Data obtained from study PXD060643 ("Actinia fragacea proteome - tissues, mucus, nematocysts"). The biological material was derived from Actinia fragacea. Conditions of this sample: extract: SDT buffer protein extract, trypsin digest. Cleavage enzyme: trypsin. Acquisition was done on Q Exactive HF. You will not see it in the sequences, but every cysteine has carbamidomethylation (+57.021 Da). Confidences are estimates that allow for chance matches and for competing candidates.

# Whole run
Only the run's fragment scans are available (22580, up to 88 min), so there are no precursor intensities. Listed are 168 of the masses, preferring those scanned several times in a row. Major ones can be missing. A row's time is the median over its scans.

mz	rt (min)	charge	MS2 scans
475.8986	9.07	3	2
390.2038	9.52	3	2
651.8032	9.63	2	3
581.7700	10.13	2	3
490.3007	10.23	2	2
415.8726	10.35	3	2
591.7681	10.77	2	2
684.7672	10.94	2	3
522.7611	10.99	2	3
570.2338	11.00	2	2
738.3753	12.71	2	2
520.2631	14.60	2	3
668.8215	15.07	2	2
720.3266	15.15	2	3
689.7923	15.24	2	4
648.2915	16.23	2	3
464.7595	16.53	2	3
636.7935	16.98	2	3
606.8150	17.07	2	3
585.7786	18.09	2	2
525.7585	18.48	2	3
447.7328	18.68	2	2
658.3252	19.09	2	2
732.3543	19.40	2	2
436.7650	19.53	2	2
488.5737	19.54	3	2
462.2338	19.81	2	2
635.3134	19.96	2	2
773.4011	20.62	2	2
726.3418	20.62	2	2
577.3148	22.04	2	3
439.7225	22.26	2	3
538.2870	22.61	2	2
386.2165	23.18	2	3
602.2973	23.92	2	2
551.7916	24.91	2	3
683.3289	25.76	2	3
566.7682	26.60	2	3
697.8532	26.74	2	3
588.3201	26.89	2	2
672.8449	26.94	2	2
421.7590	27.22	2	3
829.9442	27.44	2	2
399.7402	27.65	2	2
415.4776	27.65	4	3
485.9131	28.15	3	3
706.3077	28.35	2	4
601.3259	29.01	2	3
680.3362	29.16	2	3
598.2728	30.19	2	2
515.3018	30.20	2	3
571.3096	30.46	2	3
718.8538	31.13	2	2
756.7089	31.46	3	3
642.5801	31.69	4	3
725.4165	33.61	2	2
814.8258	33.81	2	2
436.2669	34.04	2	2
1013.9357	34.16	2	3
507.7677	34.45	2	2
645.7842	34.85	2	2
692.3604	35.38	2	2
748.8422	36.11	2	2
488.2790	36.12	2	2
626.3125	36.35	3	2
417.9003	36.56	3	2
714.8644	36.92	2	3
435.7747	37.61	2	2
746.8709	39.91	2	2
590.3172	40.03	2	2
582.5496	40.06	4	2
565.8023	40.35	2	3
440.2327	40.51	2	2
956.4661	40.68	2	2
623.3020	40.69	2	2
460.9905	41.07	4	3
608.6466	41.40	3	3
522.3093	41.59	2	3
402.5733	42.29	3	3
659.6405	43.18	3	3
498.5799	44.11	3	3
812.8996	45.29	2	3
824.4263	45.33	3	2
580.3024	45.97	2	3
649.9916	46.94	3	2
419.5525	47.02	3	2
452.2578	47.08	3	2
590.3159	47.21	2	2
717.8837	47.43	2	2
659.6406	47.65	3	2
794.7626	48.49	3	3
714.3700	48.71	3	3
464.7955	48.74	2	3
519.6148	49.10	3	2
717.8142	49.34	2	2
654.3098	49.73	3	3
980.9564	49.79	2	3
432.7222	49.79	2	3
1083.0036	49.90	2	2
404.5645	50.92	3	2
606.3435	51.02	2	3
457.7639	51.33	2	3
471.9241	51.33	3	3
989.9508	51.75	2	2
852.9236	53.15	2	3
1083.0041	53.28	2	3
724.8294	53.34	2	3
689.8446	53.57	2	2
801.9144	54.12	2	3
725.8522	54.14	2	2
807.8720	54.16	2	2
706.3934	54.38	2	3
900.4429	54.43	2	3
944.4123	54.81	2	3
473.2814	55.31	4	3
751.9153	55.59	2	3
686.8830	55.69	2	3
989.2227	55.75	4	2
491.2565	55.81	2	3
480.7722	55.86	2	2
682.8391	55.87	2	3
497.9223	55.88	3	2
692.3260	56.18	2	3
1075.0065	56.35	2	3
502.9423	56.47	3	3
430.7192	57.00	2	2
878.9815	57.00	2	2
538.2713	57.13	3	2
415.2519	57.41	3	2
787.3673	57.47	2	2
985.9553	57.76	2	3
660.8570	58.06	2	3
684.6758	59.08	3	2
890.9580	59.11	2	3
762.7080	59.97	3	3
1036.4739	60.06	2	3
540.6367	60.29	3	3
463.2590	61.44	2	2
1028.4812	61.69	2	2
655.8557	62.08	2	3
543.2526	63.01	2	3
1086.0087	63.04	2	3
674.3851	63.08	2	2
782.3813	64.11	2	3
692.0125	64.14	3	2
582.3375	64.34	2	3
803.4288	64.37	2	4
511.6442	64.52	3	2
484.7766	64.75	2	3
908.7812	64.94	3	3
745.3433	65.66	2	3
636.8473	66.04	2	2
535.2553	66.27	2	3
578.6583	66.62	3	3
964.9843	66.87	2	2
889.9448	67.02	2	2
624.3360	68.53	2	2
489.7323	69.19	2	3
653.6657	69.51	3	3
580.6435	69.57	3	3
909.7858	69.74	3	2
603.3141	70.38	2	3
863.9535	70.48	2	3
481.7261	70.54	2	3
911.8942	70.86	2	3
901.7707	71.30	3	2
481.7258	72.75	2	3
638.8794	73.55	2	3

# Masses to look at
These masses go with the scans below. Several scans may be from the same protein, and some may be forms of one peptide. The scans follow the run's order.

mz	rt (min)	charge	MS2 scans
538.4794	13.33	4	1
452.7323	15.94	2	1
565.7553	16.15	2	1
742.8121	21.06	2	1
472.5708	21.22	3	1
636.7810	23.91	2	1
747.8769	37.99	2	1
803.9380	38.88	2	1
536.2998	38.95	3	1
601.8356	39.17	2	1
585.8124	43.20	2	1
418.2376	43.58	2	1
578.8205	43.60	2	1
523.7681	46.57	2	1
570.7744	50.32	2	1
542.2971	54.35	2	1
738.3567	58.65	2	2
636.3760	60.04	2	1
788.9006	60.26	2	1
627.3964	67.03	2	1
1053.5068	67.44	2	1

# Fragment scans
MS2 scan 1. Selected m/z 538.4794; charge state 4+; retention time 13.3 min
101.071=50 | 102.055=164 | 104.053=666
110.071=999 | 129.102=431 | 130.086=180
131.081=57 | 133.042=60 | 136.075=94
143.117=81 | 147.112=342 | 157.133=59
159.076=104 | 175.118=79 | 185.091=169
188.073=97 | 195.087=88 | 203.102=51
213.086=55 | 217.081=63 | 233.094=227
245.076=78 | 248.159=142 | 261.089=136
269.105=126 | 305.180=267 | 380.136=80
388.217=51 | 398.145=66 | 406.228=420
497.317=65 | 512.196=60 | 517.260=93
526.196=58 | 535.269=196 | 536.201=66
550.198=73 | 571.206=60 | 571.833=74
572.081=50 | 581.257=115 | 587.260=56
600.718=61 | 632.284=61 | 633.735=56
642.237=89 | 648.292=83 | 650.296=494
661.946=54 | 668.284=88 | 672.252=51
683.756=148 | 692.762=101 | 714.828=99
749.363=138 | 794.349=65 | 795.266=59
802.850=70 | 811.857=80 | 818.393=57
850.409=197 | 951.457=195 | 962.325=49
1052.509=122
Interpreted peaks: y1 +K (147.112), y2 +T (248.159), y3 +G (305.180), y4 +T (406.228), y5 +E (535.269), y6 +D (650.296), y7 +V (749.363), y8 +T (850.409), y9 +T (951.457), y10 +T (1052.509), y16++ (811.857), y17+++ +H (587.260), b2 +ME (261.089), b9 (962.325), b10++ +H (550.198), b11++ +T (600.718), y1-H2O (129.102), y1-NH3 (130.086), y4-H2O (388.217), y5-H2O (517.260), y6-H2O (632.284), y16-H2O++ (802.850), b12-H2O++ (642.237), b13-H2O++ (692.762), a2 (233.094), internal TG-CO (131.081), internal TG (159.076), internal TT-H2O (185.091), internal HG (195.087), internal TT (203.102), internal DE-CO (217.081), internal DE (245.076), internal MH (269.105), internal EMH-H2O (380.136), internal EMH (398.145), immonium E (102.055), immonium M (104.053), immonium H (110.071)
Possible sequences:
#1 MEMHGDSSSHTTTVDETGTK | 0.99
Source protein: Small ribosomal subunit protein eS1 (LOC116287354, A0A6P8H362, Actinia tenebrosa)

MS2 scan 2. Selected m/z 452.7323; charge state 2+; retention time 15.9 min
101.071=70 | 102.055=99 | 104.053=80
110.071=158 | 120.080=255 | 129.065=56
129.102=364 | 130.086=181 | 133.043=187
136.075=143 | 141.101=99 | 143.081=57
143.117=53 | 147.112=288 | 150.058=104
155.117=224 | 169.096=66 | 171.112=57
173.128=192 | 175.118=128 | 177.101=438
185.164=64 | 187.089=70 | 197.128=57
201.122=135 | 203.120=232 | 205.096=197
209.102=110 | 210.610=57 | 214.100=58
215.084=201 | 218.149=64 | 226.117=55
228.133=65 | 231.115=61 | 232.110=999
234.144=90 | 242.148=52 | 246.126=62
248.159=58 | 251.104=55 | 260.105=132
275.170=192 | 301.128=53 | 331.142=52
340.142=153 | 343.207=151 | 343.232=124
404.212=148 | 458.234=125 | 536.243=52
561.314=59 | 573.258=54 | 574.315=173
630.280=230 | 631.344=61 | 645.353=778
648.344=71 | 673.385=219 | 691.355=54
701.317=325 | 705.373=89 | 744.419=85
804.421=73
Interpreted peaks: y1 +K (147.112), y2 +A (218.149), y3 +G (275.170), y4 +E (404.212), y6 +GL (574.315), y7 +A (645.353), y8 +V (744.419), b2 +CV (260.105), b3 +A (331.142), y1-H2O (129.102), y1-NH3 (130.086), y2-NH3 (201.122), a1 (133.043), a2 (232.110), internal VAG (228.133), internal AGL (242.148), immonium E (102.055)
Possible sequences:
#1 CVAGLEGAK | 0.99
Source protein: cystathionine gamma-lyase (LOC116290948, A0A6P8HG42, Actinia tenebrosa)

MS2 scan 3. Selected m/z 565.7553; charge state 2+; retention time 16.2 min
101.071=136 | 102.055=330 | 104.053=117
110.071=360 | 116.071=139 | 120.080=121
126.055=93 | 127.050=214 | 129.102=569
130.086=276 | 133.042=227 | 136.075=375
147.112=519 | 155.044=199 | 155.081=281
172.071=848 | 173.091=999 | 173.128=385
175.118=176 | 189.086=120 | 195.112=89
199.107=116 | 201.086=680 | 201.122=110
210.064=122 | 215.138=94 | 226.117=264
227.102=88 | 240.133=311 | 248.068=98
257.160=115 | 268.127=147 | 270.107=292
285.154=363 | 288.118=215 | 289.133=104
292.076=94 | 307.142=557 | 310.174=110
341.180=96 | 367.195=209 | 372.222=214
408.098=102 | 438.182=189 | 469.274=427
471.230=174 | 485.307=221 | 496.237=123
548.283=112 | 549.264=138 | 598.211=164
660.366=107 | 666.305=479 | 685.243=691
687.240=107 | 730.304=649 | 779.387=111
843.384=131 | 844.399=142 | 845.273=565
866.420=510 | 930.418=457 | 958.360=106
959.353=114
Interpreted peaks: y1 +K (147.112), y2 +Y (310.174), y3 +G (367.195), y4 +E (496.237), y6 +SM[Oxidation] (730.304), y7 +I (843.384), y8 +S (930.418), b2 +AE (201.086), b3 +S (288.118), y1-H2O (129.102), y1-NH3 (130.086), y6-CH4SO (666.305), y7-CH4SO (779.387), y8-CH4SO (866.420), b3-H2O (270.107), a2 (173.091), immonium E (102.055), immonium M (104.053), immonium Y (136.075)
Possible sequences:
#1 AESISM[Oxidation]EGYK | 0.99
Source protein: Cysteine and glycine-rich protein 1-like (LOC116306377, A0A6P8IYN5, Actinia tenebrosa)

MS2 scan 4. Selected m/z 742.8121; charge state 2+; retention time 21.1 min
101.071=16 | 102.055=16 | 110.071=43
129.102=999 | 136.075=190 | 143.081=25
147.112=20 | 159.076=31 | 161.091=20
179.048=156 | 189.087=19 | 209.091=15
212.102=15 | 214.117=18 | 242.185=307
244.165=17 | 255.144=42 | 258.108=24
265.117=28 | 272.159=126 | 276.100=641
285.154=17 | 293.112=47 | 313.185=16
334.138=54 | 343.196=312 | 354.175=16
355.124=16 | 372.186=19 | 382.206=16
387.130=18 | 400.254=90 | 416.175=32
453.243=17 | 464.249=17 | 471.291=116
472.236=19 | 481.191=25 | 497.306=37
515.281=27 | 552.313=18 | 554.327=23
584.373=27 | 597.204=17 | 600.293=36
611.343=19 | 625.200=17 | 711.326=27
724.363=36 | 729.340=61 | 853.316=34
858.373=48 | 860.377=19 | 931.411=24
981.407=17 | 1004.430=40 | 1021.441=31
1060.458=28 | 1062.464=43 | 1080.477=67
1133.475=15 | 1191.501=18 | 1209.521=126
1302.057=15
Interpreted peaks: y1 +C (179.048), y2 +P (276.100), y8 (1004.430), y9 +E (1133.475), b2 +ST (189.087), b4 +YE (481.191), b7 +EQD (853.316), b8 +K (981.407), b9 +V (1080.477), b10 +E (1209.521), y3-H2O (387.130), b3-H2O (334.138), b9-H2O (1062.464), b10-H2O (1191.501), a2 (161.091), internal DKV (343.196), internal QDK (372.186), internal DKVE (472.236), immonium Q (101.071), immonium E (102.055), immonium Y (136.075)
Possible sequences:
#1 STYEEQDKVEPC | 0.99
Source protein: Mitochondrial-processing peptidase subunit beta (LOC116305449, A0A6P8IZ41, Actinia tenebrosa)

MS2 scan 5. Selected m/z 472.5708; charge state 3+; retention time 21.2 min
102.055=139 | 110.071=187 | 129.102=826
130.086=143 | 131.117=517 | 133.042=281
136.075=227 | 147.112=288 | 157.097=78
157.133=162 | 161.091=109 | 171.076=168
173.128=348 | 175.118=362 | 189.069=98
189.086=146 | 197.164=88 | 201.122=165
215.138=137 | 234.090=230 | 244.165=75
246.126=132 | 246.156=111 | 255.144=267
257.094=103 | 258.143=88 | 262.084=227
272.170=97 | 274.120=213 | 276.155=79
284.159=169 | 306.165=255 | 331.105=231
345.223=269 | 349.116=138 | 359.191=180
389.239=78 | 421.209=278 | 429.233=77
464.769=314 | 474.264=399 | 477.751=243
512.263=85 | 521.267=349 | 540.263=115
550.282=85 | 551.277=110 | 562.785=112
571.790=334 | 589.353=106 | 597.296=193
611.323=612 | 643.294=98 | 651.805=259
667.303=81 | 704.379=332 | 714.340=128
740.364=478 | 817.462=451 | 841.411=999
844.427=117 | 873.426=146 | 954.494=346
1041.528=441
Interpreted peaks: -
Possible sequences: none found

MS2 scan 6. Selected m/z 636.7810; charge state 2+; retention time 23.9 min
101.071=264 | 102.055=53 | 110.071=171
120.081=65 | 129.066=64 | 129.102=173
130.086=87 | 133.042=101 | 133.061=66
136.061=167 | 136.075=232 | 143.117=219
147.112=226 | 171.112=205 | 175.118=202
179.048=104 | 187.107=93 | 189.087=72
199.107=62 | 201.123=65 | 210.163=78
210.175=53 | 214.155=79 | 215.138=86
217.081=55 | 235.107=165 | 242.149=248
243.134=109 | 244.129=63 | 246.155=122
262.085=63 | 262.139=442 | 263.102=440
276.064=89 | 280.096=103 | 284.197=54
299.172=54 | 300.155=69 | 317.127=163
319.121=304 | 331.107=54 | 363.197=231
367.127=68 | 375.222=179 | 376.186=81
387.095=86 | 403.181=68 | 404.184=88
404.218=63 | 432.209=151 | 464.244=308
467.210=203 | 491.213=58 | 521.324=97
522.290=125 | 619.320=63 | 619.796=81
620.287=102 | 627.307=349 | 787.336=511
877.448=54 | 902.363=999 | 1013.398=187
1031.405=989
Interpreted peaks: y1 +R (175.118), y3 +ST (363.197), y4 +T (464.244), y5 +Y (627.307), y6 +C (787.336), y7 +D (902.363), y8 +E (1031.405), b2 +AG (129.066), b3 +I (242.149), y8-H2O (1013.398), a2 (101.071), a3 (214.155), internal GI-CO (143.117), internal GI (171.112), internal TS (189.087), internal IE-CO (215.138), internal IE (243.134), internal DC (276.064), internal GIE (300.155), immonium E (102.055), immonium C(cam) (133.042), immonium Y (136.075)
Possible sequences:
#1 AGIEDCYTSTR | 0.99
Source protein: Small ribosomal subunit protein uS5 (LOC116291172, A0A6P8HCJ6, Actinia tenebrosa)

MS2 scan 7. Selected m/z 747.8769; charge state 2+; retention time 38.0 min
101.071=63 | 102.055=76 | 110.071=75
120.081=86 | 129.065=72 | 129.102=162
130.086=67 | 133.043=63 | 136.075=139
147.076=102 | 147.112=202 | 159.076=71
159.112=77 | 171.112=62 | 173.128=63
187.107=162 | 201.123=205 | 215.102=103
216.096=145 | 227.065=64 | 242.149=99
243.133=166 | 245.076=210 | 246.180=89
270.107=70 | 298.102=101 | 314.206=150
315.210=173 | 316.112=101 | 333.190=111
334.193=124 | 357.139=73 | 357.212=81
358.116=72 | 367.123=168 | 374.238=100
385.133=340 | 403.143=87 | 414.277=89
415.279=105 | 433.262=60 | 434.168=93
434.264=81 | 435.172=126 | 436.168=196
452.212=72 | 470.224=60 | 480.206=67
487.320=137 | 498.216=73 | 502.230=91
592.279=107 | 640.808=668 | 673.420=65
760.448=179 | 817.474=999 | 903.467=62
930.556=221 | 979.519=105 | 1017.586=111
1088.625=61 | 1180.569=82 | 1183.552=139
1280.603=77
Interpreted peaks: -
Possible sequences: no peptide assigned

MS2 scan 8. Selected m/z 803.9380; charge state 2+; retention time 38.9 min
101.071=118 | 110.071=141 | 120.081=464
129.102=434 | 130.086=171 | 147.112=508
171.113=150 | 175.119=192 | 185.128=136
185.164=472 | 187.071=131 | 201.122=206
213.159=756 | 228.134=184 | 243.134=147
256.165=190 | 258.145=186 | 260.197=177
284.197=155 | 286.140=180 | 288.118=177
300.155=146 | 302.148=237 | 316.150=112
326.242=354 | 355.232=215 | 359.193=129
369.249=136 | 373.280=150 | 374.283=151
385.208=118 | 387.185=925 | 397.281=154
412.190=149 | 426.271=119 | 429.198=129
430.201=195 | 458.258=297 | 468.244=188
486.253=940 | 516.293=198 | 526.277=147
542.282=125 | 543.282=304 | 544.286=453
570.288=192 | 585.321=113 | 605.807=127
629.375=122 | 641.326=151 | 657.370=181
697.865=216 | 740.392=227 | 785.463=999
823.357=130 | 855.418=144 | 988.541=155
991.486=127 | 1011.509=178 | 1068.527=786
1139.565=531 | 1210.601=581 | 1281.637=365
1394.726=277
Interpreted peaks: y1 +K (147.112), y6 (740.392), y7 +D (855.418), y9 +GV (1011.509), y10 +G (1068.527), y11 +A (1139.565), y11++ (570.288), y12 +A (1210.601), y12++ (605.807), y13 +A (1281.637), y13++ (641.326), y14 +L (1394.726), y14++ (697.865), b2 +IV (213.159), b3 +L (326.242), b4 +A (397.281), y1-H2O (129.102), y1-NH3 (130.086), y5-H2O (585.321), a2 (185.164), internal LAA (256.165), internal VLA (284.197), internal VLAA (355.232), immonium H (110.071)
Possible sequences:
#1 IVLAAAGGVDHDELVK | 0.90
Source protein: Mitochondrial-processing peptidase subunit beta (LOC116305449, A0A6P8IZ41, Actinia tenebrosa)

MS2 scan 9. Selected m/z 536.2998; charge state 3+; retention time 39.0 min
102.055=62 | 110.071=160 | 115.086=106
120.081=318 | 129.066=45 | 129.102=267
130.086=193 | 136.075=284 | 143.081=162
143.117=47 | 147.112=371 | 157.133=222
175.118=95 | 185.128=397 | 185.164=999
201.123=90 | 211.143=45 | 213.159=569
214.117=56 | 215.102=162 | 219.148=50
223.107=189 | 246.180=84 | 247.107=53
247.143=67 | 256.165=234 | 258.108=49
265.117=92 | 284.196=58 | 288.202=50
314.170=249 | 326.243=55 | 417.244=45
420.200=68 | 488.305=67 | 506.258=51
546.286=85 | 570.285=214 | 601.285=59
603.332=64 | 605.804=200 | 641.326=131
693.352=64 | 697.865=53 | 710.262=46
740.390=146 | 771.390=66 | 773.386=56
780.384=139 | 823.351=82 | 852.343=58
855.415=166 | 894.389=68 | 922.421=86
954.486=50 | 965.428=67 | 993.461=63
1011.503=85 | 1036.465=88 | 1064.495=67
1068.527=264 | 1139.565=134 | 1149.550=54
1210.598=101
The same neutral mass as scan 8, at another charge and at about the same time. Shared peaks include scan 8's y9, y10, y11, y11++, y12, y12++, y13++ and y14++.
Interpreted peaks: y1 +K (147.112), y2 +V (246.180), y4 +EL (488.305), y5 +D (603.332), y6 +H (740.390), y7 +D (855.415), y8 +V (954.486), y9 +G (1011.503), y9++ (506.258), y10 +G (1068.527), y11 +A (1139.565), y11++ (570.285), y12 +A (1210.598), y12++ (605.804), y13++ +A (641.326), y14++ +L (697.865), b2 +IV (213.159), b3 +L (326.243), y1-H2O (129.102), y1-NH3 (130.086), a2 (185.164), internal AA-CO (115.086), internal AG (129.066), internal AA (143.081), internal LA-CO (157.133), internal LA (185.128), internal AAA (214.117), internal VD (215.102), internal LAA (256.165), internal VLA (284.196), immonium E (102.055), immonium H (110.071)
Possible sequences:
#1 IVLAAAGGVDHDELVK | 0.99
Source protein: Mitochondrial-processing peptidase subunit beta (LOC116305449, A0A6P8IZ41, Actinia tenebrosa)

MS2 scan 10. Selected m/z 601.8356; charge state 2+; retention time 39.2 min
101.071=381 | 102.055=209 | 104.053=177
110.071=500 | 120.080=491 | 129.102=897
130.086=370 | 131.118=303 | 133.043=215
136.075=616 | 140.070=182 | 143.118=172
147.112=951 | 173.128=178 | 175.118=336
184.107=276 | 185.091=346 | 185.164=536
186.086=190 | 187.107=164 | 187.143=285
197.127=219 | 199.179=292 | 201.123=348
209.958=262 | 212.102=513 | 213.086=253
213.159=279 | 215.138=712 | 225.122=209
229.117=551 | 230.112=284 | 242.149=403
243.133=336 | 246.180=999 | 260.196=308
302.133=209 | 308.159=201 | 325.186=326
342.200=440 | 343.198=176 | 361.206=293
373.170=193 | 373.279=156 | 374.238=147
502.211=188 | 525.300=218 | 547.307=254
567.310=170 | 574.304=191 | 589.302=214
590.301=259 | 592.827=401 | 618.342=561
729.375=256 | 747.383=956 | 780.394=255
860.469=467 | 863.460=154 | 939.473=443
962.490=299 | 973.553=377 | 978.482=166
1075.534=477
Interpreted peaks: y1 +K (147.112), y2 +V (246.180), y3 +D (361.206), y5 +SV (547.307), y6 +A (618.342), y7 +E (747.383), y8 +I (860.469), y9 +L (973.553), b2 +QT (230.112), b3 +L (343.198), y1-H2O (129.102), y1-NH3 (130.086), y7-H2O (729.375), b2-H2O (212.102), b2-NH3 (213.086), b3-H2O (325.186), b5-H2O (567.310), b9-H2O (939.473), a1 (101.071), prec-H2O++ (592.827), internal SVD (302.133), internal ASVD (373.170), immonium E (102.055)
Possible sequences:
#1 QTLIEASVDVK | 0.99
Source protein: Small ribosomal subunit protein eS1 (LOC116287354, A0A6P8H362, Actinia tenebrosa)

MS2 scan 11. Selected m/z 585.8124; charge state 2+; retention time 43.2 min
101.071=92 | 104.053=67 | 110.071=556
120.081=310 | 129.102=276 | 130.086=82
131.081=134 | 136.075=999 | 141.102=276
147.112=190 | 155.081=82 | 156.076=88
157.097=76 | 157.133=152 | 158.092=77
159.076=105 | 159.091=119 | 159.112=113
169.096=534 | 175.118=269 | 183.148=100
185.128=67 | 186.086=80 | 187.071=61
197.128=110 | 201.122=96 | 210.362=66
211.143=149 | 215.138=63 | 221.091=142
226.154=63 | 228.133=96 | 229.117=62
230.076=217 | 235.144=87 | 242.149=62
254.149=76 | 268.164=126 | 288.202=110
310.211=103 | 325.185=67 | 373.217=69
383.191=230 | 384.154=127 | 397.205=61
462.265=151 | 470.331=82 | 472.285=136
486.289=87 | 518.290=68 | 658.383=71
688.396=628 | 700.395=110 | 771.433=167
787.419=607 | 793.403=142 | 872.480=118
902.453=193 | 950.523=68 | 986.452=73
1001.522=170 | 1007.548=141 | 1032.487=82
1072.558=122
Interpreted peaks: y1 +R (175.118), y2 +I (288.202), y4 +ET (518.290), y6 +GI (688.396), y8 +YV (950.523), y9 +G (1007.548), b2 +YG (221.091), b3 +Y (384.154), y1-NH3 (158.092), immonium Y (136.075)
Possible sequences:
#1 YGYVGIETIR | 0.99
Source protein: Uncharacterized protein LOC116299931 (LOC116299931, A0A6P8IB86, Actinia tenebrosa)

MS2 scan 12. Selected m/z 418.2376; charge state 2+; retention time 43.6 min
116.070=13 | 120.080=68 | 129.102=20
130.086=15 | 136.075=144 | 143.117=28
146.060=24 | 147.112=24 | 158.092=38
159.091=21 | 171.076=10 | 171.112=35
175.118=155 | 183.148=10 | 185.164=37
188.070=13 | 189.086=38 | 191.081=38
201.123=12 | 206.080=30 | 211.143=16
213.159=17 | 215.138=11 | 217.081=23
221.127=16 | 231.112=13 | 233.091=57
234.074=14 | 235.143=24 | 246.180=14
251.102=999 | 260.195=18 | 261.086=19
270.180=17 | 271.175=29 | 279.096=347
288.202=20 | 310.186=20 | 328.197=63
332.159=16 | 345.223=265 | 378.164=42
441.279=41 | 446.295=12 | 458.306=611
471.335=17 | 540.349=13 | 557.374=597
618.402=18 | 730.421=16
Interpreted peaks: y1 +R (175.118), y2 +L (288.202), y3 +G (345.223), y4 +L (458.306), y5 +V (557.374), b2 +DY (279.096), b3 +V (378.164), y1-NH3 (158.092), y2-NH3 (271.175), y3-NH3 (328.197), y4-NH3 (441.279), y5-NH3 (540.349), b2-H2O (261.086), a2 (251.102), internal LG-CO (143.117), internal LG (171.112), internal VL-CO (185.164), internal VL (213.159), internal VLG (270.180), immonium Y (136.075)
Possible sequences:
#1 DYVLGLR | 0.99
Source protein: Small ribosomal subunit protein uS4 (LOC116298880, A0A6P8I5V0, Actinia tenebrosa)

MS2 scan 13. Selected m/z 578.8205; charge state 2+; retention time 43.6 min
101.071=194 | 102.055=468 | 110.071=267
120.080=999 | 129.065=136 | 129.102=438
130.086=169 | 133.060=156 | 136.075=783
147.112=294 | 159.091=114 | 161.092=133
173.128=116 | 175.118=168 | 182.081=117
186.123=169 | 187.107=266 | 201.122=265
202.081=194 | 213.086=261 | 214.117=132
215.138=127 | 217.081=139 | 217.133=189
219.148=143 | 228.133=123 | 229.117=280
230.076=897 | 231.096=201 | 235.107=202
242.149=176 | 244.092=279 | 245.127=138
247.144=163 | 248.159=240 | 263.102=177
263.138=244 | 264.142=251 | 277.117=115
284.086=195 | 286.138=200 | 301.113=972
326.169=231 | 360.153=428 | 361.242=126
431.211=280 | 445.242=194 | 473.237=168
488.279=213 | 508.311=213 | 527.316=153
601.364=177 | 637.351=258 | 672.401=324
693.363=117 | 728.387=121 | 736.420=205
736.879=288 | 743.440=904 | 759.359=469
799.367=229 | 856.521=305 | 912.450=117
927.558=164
Interpreted peaks: y1 +K (147.112), y4 +NNL (488.279), y5 +L (601.364), y6 +A (672.401), y7 +A (743.440), y8 +I (856.521), y9 +A (927.558), b2 +ND (230.076), b3 +A (301.113), y1-H2O (129.102), y1-NH3 (130.086), b3-NH3 (284.086), a2 (202.081)
Possible sequences:
#1 NDAIAALNNLK | 0.99
Source protein: Aldehyde dehydrogenase (LOC116288039, A0A6P8HDH0, Actinia tenebrosa)

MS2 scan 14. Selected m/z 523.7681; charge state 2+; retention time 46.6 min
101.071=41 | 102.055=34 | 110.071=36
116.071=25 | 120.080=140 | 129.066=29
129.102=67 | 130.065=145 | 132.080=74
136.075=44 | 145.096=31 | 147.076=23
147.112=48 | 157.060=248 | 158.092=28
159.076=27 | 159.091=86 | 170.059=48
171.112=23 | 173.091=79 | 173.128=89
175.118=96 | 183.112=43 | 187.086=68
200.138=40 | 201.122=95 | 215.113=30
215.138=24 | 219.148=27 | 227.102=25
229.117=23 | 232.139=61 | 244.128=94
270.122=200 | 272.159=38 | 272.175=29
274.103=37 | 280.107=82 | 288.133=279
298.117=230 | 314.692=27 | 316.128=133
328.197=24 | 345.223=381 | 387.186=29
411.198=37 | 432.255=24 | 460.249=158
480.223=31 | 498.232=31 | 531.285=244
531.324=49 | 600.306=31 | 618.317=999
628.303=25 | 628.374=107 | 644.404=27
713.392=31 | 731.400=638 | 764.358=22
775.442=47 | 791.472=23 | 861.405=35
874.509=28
Interpreted peaks: y1 +R (175.118), y2 +G (232.139), y3 +L (345.223), y4 +D (460.249), y5 +A (531.285), y6 +S (618.317), y7 +L (731.400), b2 +EW (316.128), y1-NH3 (158.092), y2-NH3 (215.113), y3-NH3 (328.197), y6-H2O (600.306), y7-H2O (713.392), b2-H2O (298.117), b3-H2O (411.198), b4-H2O (498.232), a1 (102.055), a2 (288.133), internal SA (159.076), internal LG (171.112), internal LS-CO (173.128), internal LS-H2O (183.112), internal LS (201.122), internal DL (229.117), internal LSA (272.159), internal SAD (274.103), internal LSAD (387.186), immonium W (159.091)
Possible sequences:
#1 EWLSADLGR | 0.99
Source protein: Lysosome-associated membrane glycoprotein 5 (LOC116291686, A0A6P8HQ03, Actinia tenebrosa)

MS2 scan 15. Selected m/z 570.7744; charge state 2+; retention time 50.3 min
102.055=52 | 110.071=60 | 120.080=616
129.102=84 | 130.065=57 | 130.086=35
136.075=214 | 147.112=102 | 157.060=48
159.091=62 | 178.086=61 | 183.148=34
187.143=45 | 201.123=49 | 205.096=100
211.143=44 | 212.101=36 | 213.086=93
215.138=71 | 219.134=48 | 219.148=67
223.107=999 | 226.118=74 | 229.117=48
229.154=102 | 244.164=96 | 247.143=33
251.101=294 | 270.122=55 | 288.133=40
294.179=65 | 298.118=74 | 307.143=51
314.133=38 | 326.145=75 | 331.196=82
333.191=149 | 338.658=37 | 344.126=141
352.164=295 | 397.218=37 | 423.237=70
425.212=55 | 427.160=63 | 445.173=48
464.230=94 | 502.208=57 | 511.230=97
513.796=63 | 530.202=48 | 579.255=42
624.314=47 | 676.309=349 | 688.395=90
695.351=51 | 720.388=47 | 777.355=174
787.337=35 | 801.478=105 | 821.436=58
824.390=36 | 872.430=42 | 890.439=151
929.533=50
Interpreted peaks: y1 +K (147.112), y2 +W (333.191), y3 +M (464.230), y4 +D (579.255), y5 +P (676.309), y5++ (338.658), y6 +T (777.355), y7 +L (890.439), b2 +SY (251.101), y1-H2O (129.102), y1-NH3 (130.086), y7-H2O (872.430), a2 (223.107), internal LT-CO (187.143), internal PD (213.086), internal LT (215.138), internal TPD (314.133), internal PDM (344.126), internal TPDM (445.173), internal PDMW (530.202), immonium Y (136.075), immonium W (159.091)
Possible sequences:
#1 SYLTPDMWK | 0.99
Source protein: Small ribosomal subunit protein uS5 (LOC116291172, A0A6P8HCJ6, Actinia tenebrosa)

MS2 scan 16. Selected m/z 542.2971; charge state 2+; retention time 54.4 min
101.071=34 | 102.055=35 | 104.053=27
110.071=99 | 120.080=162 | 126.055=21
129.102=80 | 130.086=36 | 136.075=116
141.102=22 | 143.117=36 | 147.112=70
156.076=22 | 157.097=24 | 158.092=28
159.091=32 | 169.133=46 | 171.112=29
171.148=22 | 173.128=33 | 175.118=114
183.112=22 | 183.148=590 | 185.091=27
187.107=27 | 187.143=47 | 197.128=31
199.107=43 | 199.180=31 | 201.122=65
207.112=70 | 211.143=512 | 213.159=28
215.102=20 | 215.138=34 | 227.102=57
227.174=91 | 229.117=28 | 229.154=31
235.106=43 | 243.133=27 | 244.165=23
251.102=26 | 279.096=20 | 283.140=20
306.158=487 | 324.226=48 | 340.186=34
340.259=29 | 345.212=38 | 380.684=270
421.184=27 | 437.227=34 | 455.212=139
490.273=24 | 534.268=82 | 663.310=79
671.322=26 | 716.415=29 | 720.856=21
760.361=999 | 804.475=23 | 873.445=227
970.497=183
Interpreted peaks: y1 +R (175.118), y2 +M (306.158), y3 +D (421.184), y4 +L (534.268), y5 +E (663.310), y6 +P (760.361), y6++ (380.684), y7 +L (873.445), y7++ (437.227), y8 +P (970.497), b2 +IP (211.143), b3 +L (324.226), y1-NH3 (158.092), a2 (183.148), internal PE-CO (199.107), internal LD-CO (201.122), internal EL-CO (215.138), internal PE (227.102), internal LD (229.117), internal EL (243.133), internal LPE (340.186), internal PELD (455.212), immonium E (102.055), immonium M (104.053)
Possible sequences:
#1 IPLPELDMR | 0.99
Source protein: Mitochondrial-processing peptidase subunit beta (LOC116305449, A0A6P8IZ41, Actinia tenebrosa)

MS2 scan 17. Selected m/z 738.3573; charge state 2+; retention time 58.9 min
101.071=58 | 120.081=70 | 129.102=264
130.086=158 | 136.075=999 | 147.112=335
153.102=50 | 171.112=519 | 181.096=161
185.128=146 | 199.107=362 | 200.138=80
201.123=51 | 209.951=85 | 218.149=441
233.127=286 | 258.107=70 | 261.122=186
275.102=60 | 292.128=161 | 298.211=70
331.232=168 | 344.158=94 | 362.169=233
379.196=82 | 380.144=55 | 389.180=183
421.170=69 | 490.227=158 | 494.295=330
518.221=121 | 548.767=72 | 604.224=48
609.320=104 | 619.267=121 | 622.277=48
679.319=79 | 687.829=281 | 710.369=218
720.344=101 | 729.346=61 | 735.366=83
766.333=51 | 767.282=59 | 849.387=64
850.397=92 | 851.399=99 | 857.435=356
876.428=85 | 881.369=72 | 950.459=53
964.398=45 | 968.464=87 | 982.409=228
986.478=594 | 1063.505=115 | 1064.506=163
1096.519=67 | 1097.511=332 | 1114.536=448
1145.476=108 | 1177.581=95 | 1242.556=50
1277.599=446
Interpreted peaks: y1 +K (147.112), y2 +A (218.149), y3 +L (331.232), y4 +Y (494.295), y5 +D (609.320), y6 +T (710.369), y7 +F (857.435), y8 +E (986.478), y9 +Q (1114.536), y10 +Y (1277.599), y11++ +P (687.829), b2 +TP (199.107), b3 +Y (362.169), b4 +Q (490.227), b5 +E (619.267), b6 +F (766.333), b8 +TD (982.409), b9 +Y (1145.476), y1-H2O (129.102), y1-NH3 (130.086), y2-H2O (200.138), y2-NH3 (201.123), y8-H2O (968.464), y9-H2O (1096.519), y9-NH3 (1097.511), y9-H2O++ (548.767), y11-NH3++ (679.319), b2-H2O (181.096), b3-H2O (344.158), b8-H2O (964.398), a2 (171.112), prec-H2O++ (729.346), internal LA (185.128), internal PY-CO (233.127), internal QE (258.107), internal PY (261.122), internal YQ (292.128), internal TDY (380.144), internal PYQ (389.180), internal YQE (421.170), internal PYQE (518.221), immonium Q (101.071), immonium F (120.081), immonium Y (136.075)
Possible sequences:
#1 TPYQEFTDYLAK | 0.99
Source protein: Small ribosomal subunit protein uS5 (LOC116291172, A0A6P8HCJ6, Actinia tenebrosa)

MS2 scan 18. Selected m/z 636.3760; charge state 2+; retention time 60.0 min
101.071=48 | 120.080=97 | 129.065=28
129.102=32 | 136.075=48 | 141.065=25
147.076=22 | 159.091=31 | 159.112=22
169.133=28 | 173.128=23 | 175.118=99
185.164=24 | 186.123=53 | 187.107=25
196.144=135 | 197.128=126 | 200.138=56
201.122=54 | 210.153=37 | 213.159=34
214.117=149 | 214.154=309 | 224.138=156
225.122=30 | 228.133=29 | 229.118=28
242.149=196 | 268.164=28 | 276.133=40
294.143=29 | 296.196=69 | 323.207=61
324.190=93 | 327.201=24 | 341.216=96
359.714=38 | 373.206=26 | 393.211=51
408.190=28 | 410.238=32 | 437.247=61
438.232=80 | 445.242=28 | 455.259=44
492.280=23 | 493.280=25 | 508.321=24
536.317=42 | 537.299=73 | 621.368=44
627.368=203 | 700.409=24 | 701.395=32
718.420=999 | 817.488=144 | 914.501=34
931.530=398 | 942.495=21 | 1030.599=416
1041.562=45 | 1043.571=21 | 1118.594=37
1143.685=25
Interpreted peaks: y1 +R (175.118), y5 (621.368), y6 +P (718.420), y6++ (359.714), y7 +V (817.488), y8 +N (931.530), y9 +V (1030.599), y10 +L (1143.685), b2 +QL (242.149), b3 +V (341.216), b4 +N (455.259), y6-H2O (700.409), y6-NH3 (701.395), y8-NH3 (914.501), b2-H2O (224.138), b2-NH3 (225.122), b3-H2O (323.207), b3-NH3 (324.190), b4-H2O (437.247), b4-NH3 (438.232), b5-H2O (536.317), b5-NH3 (537.299), a1 (101.071), a2 (214.154), prec-H2O++ (627.368), internal VP-CO (169.133), internal LV-CO (185.164), internal VN-CO (186.123), internal VP (197.128), internal LV (213.159), internal VN (214.117), internal LVN (327.201), internal VNVP (410.238), internal PSFI (445.242), immonium F (120.080)
Possible sequences:
#1 QLVNVPSFIVR | 0.99
Source protein: Small ribosomal subunit protein uS4 (LOC116298880, A0A6P8I5V0, Actinia tenebrosa)

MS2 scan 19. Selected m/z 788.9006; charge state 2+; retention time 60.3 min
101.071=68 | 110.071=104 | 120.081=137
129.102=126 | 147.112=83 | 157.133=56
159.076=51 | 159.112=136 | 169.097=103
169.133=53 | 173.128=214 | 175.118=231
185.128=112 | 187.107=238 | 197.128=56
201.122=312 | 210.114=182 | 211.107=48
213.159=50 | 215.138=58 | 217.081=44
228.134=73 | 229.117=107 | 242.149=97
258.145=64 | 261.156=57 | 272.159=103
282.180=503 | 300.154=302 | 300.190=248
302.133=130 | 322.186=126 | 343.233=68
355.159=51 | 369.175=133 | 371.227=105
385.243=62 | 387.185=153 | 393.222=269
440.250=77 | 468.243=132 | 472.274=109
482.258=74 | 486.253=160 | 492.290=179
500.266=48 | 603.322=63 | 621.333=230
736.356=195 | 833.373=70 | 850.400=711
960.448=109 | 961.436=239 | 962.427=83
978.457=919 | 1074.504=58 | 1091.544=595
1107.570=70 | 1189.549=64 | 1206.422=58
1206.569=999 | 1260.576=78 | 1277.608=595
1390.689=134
Interpreted peaks: y1 +R (175.118), y2 +F (322.186), y3 +A (393.222), y4 +V (492.290), y5 +E (621.333), y6 +D (736.356), y7 +N (850.400), y8 +Q (978.457), y9 +L (1091.544), y10 +D (1206.569), y11 +A (1277.608), y12 +L (1390.689), b2 +VS (187.107), b3 +L (300.190), b4 +A (371.227), b5 +D (486.253), y5-H2O (603.322), y7-NH3 (833.373), y8-H2O (960.448), y8-NH3 (961.436), y10-NH3 (1189.549), y11-NH3 (1260.576), b2-H2O (169.097), b3-H2O (282.180), b5-H2O (468.243), a2 (159.112), a4 (343.233), internal LA-CO (157.133), internal SL-CO (173.128), internal LA (185.128), internal SL (201.122), internal DL (229.117), internal LQ (242.149), internal SLA (272.159), internal LAD (300.154), internal SLAD (387.185), immonium Q (101.071), immonium F (120.081)
Possible sequences:
#1 VSLADLQNDEVAFR | 0.99
Source protein: Small ribosomal subunit protein eS1 (LOC116287354, A0A6P8H362, Actinia tenebrosa)

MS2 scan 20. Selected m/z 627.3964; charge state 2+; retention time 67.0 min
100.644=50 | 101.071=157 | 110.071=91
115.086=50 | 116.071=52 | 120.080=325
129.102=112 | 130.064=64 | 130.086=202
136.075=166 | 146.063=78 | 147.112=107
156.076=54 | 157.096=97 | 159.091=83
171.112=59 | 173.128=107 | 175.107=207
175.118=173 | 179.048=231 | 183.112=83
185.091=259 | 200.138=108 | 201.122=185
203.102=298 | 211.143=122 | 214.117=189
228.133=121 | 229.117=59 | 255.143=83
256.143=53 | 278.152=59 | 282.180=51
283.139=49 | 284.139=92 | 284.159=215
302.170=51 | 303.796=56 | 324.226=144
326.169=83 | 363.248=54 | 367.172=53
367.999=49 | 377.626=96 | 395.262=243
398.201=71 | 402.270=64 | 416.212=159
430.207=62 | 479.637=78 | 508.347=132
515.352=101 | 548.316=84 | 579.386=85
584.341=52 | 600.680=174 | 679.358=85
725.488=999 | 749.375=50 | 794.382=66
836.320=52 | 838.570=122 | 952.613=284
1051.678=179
Interpreted peaks: y1 +K (147.112), y4 +ALA (402.270), y5 +L (515.352), y7 +PL (725.488), y7++ (363.248), y8 +I (838.570), y9 +N (952.613), y10 +V (1051.678), b2 +TT (203.102), b3 +V (302.170), b4 +N (416.212), y1-H2O (129.102), y1-NH3 (130.086), y2-H2O (200.138), y2-NH3 (201.122), b2-H2O (185.091), b3-H2O (284.159), b4-H2O (398.201), a2 (175.107), internal IP (211.143), internal VN (214.117), internal NI (228.133), internal IPL (324.226), internal PLLA (395.262), internal PLLAL (508.347), internal PLLALA (579.386)
Possible sequences:
#1 TTVNIPLLALAK | 0.99
Source protein: Lysosome membrane protein 2-like (LOC116293645, A0A6P8HPG7, Actinia tenebrosa)

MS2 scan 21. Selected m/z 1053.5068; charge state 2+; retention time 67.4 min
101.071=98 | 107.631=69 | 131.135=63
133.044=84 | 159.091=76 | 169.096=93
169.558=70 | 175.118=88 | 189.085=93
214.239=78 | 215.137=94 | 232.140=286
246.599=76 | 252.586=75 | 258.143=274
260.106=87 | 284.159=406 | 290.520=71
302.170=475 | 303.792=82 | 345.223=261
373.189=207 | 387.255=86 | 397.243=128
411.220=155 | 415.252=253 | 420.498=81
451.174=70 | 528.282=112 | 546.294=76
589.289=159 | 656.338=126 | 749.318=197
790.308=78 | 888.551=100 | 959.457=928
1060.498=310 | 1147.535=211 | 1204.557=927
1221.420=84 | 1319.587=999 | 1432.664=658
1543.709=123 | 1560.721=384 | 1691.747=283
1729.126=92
Interpreted peaks: y1 +R (175.118), y2 +G (232.140), y3 +I (345.223), y5 +ED (589.289), y6 +C (749.318), y8 +PI (959.457), y9 +T (1060.498), y10 +S (1147.535), y11 +G (1204.557), y12 +D (1319.587), y13 +L (1432.664), y14 +Q (1560.721), y15 +M (1691.747), b2 +TS (189.085), b3 +I (302.170), b4 +L (415.252), b5 +M (546.294), y14-NH3 (1543.709), b3-H2O (284.159), b4-H2O (397.243), b5-H2O (528.282), b6-H2O (656.338), a4 (387.255), internal MQ (260.106), internal LMQ (373.189), immonium Q (101.071)
Possible sequences:
#1 TSILMQLDGSTPICEDIGR | 0.90
Source protein: Mitochondrial-processing peptidase subunit beta (LOC116305449, A0A6P8IZ41, Actinia tenebrosa)

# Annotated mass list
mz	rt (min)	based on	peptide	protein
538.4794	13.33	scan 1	MEMHGDSSSHTTTVDETGTK	Small ribosomal subunit protein eS1 (A0A6P8H362)
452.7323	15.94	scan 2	CVAGLEGAK	cystathionine gamma-lyase (A0A6P8HG42)
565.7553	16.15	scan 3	AESISM[Oxidation]EGYK	Cysteine and glycine-rich protein 1-like (A0A6P8IYN5)
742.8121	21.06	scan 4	STYEEQDKVEPC	Mitochondrial-processing peptidase subunit beta (A0A6P8IZ41)
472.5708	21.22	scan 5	unknown	-
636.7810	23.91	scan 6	AGIEDCYTSTR	Small ribosomal subunit protein uS5 (A0A6P8HCJ6)
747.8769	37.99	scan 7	unknown	-
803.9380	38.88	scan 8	IVLAAAGGVDHDELVK	Mitochondrial-processing peptidase subunit beta (A0A6P8IZ41)
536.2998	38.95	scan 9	IVLAAAGGVDHDELVK	Mitochondrial-processing peptidase subunit beta (A0A6P8IZ41)
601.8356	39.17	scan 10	QTLIEASVDVK	Small ribosomal subunit protein eS1 (A0A6P8H362)
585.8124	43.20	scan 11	YGYVGIETIR	Uncharacterized protein LOC116299931 (A0A6P8IB86)
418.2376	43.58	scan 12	DYVLGLR	Small ribosomal subunit protein uS4 (A0A6P8I5V0)
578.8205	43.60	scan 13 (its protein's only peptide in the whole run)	NDAIAALNNLK	Aldehyde dehydrogenase (A0A6P8HDH0) (rests on one peptide)
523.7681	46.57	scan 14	EWLSADLGR	Lysosome-associated membrane glycoprotein 5 (A0A6P8HQ03)
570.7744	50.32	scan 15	SYLTPDMWK	Small ribosomal subunit protein uS5 (A0A6P8HCJ6)
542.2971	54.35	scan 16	IPLPELDMR	Mitochondrial-processing peptidase subunit beta (A0A6P8IZ41)
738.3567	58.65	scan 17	TPYQEFTDYLAK	Small ribosomal subunit protein uS5 (A0A6P8HCJ6)
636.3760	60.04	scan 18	QLVNVPSFIVR	Small ribosomal subunit protein uS4 (A0A6P8I5V0)
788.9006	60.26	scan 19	VSLADLQNDEVAFR	Small ribosomal subunit protein eS1 (A0A6P8H362)
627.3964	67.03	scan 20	TTVNIPLLALAK	Lysosome membrane protein 2-like (A0A6P8HPG7)
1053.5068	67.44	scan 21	TSILMQLDGSTPICEDIGR	Mitochondrial-processing peptidase subunit beta (A0A6P8IZ41)

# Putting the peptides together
- Scans 1, 10 and 19: 3 peptides of Small ribosomal subunit protein eS1 (LOC116287354, A0A6P8H362, Actinia tenebrosa). These scans cover residues 68-81, 117-127 and 228-247 of its 261 residues.
- Scans 4, 8, 9, 16 and 21: 4 peptides of Mitochondrial-processing peptidase subunit beta (LOC116305449, A0A6P8IZ41, Actinia tenebrosa). These scans cover residues 236-251, 262-273, 402-420 and 429-437 of its 485 residues.
- Scans 6, 15 and 17: 3 peptides of Small ribosomal subunit protein uS5 (LOC116291172, A0A6P8HCJ6, Actinia tenebrosa). These scans cover residues 201-211, 233-241 and 248-259 of its 276 residues.
- Scans 12 and 18: 2 peptides of Small ribosomal subunit protein uS4 (LOC116298880, A0A6P8I5V0, Actinia tenebrosa). These scans cover residues 92-98 and 137-147 of its 192 residues.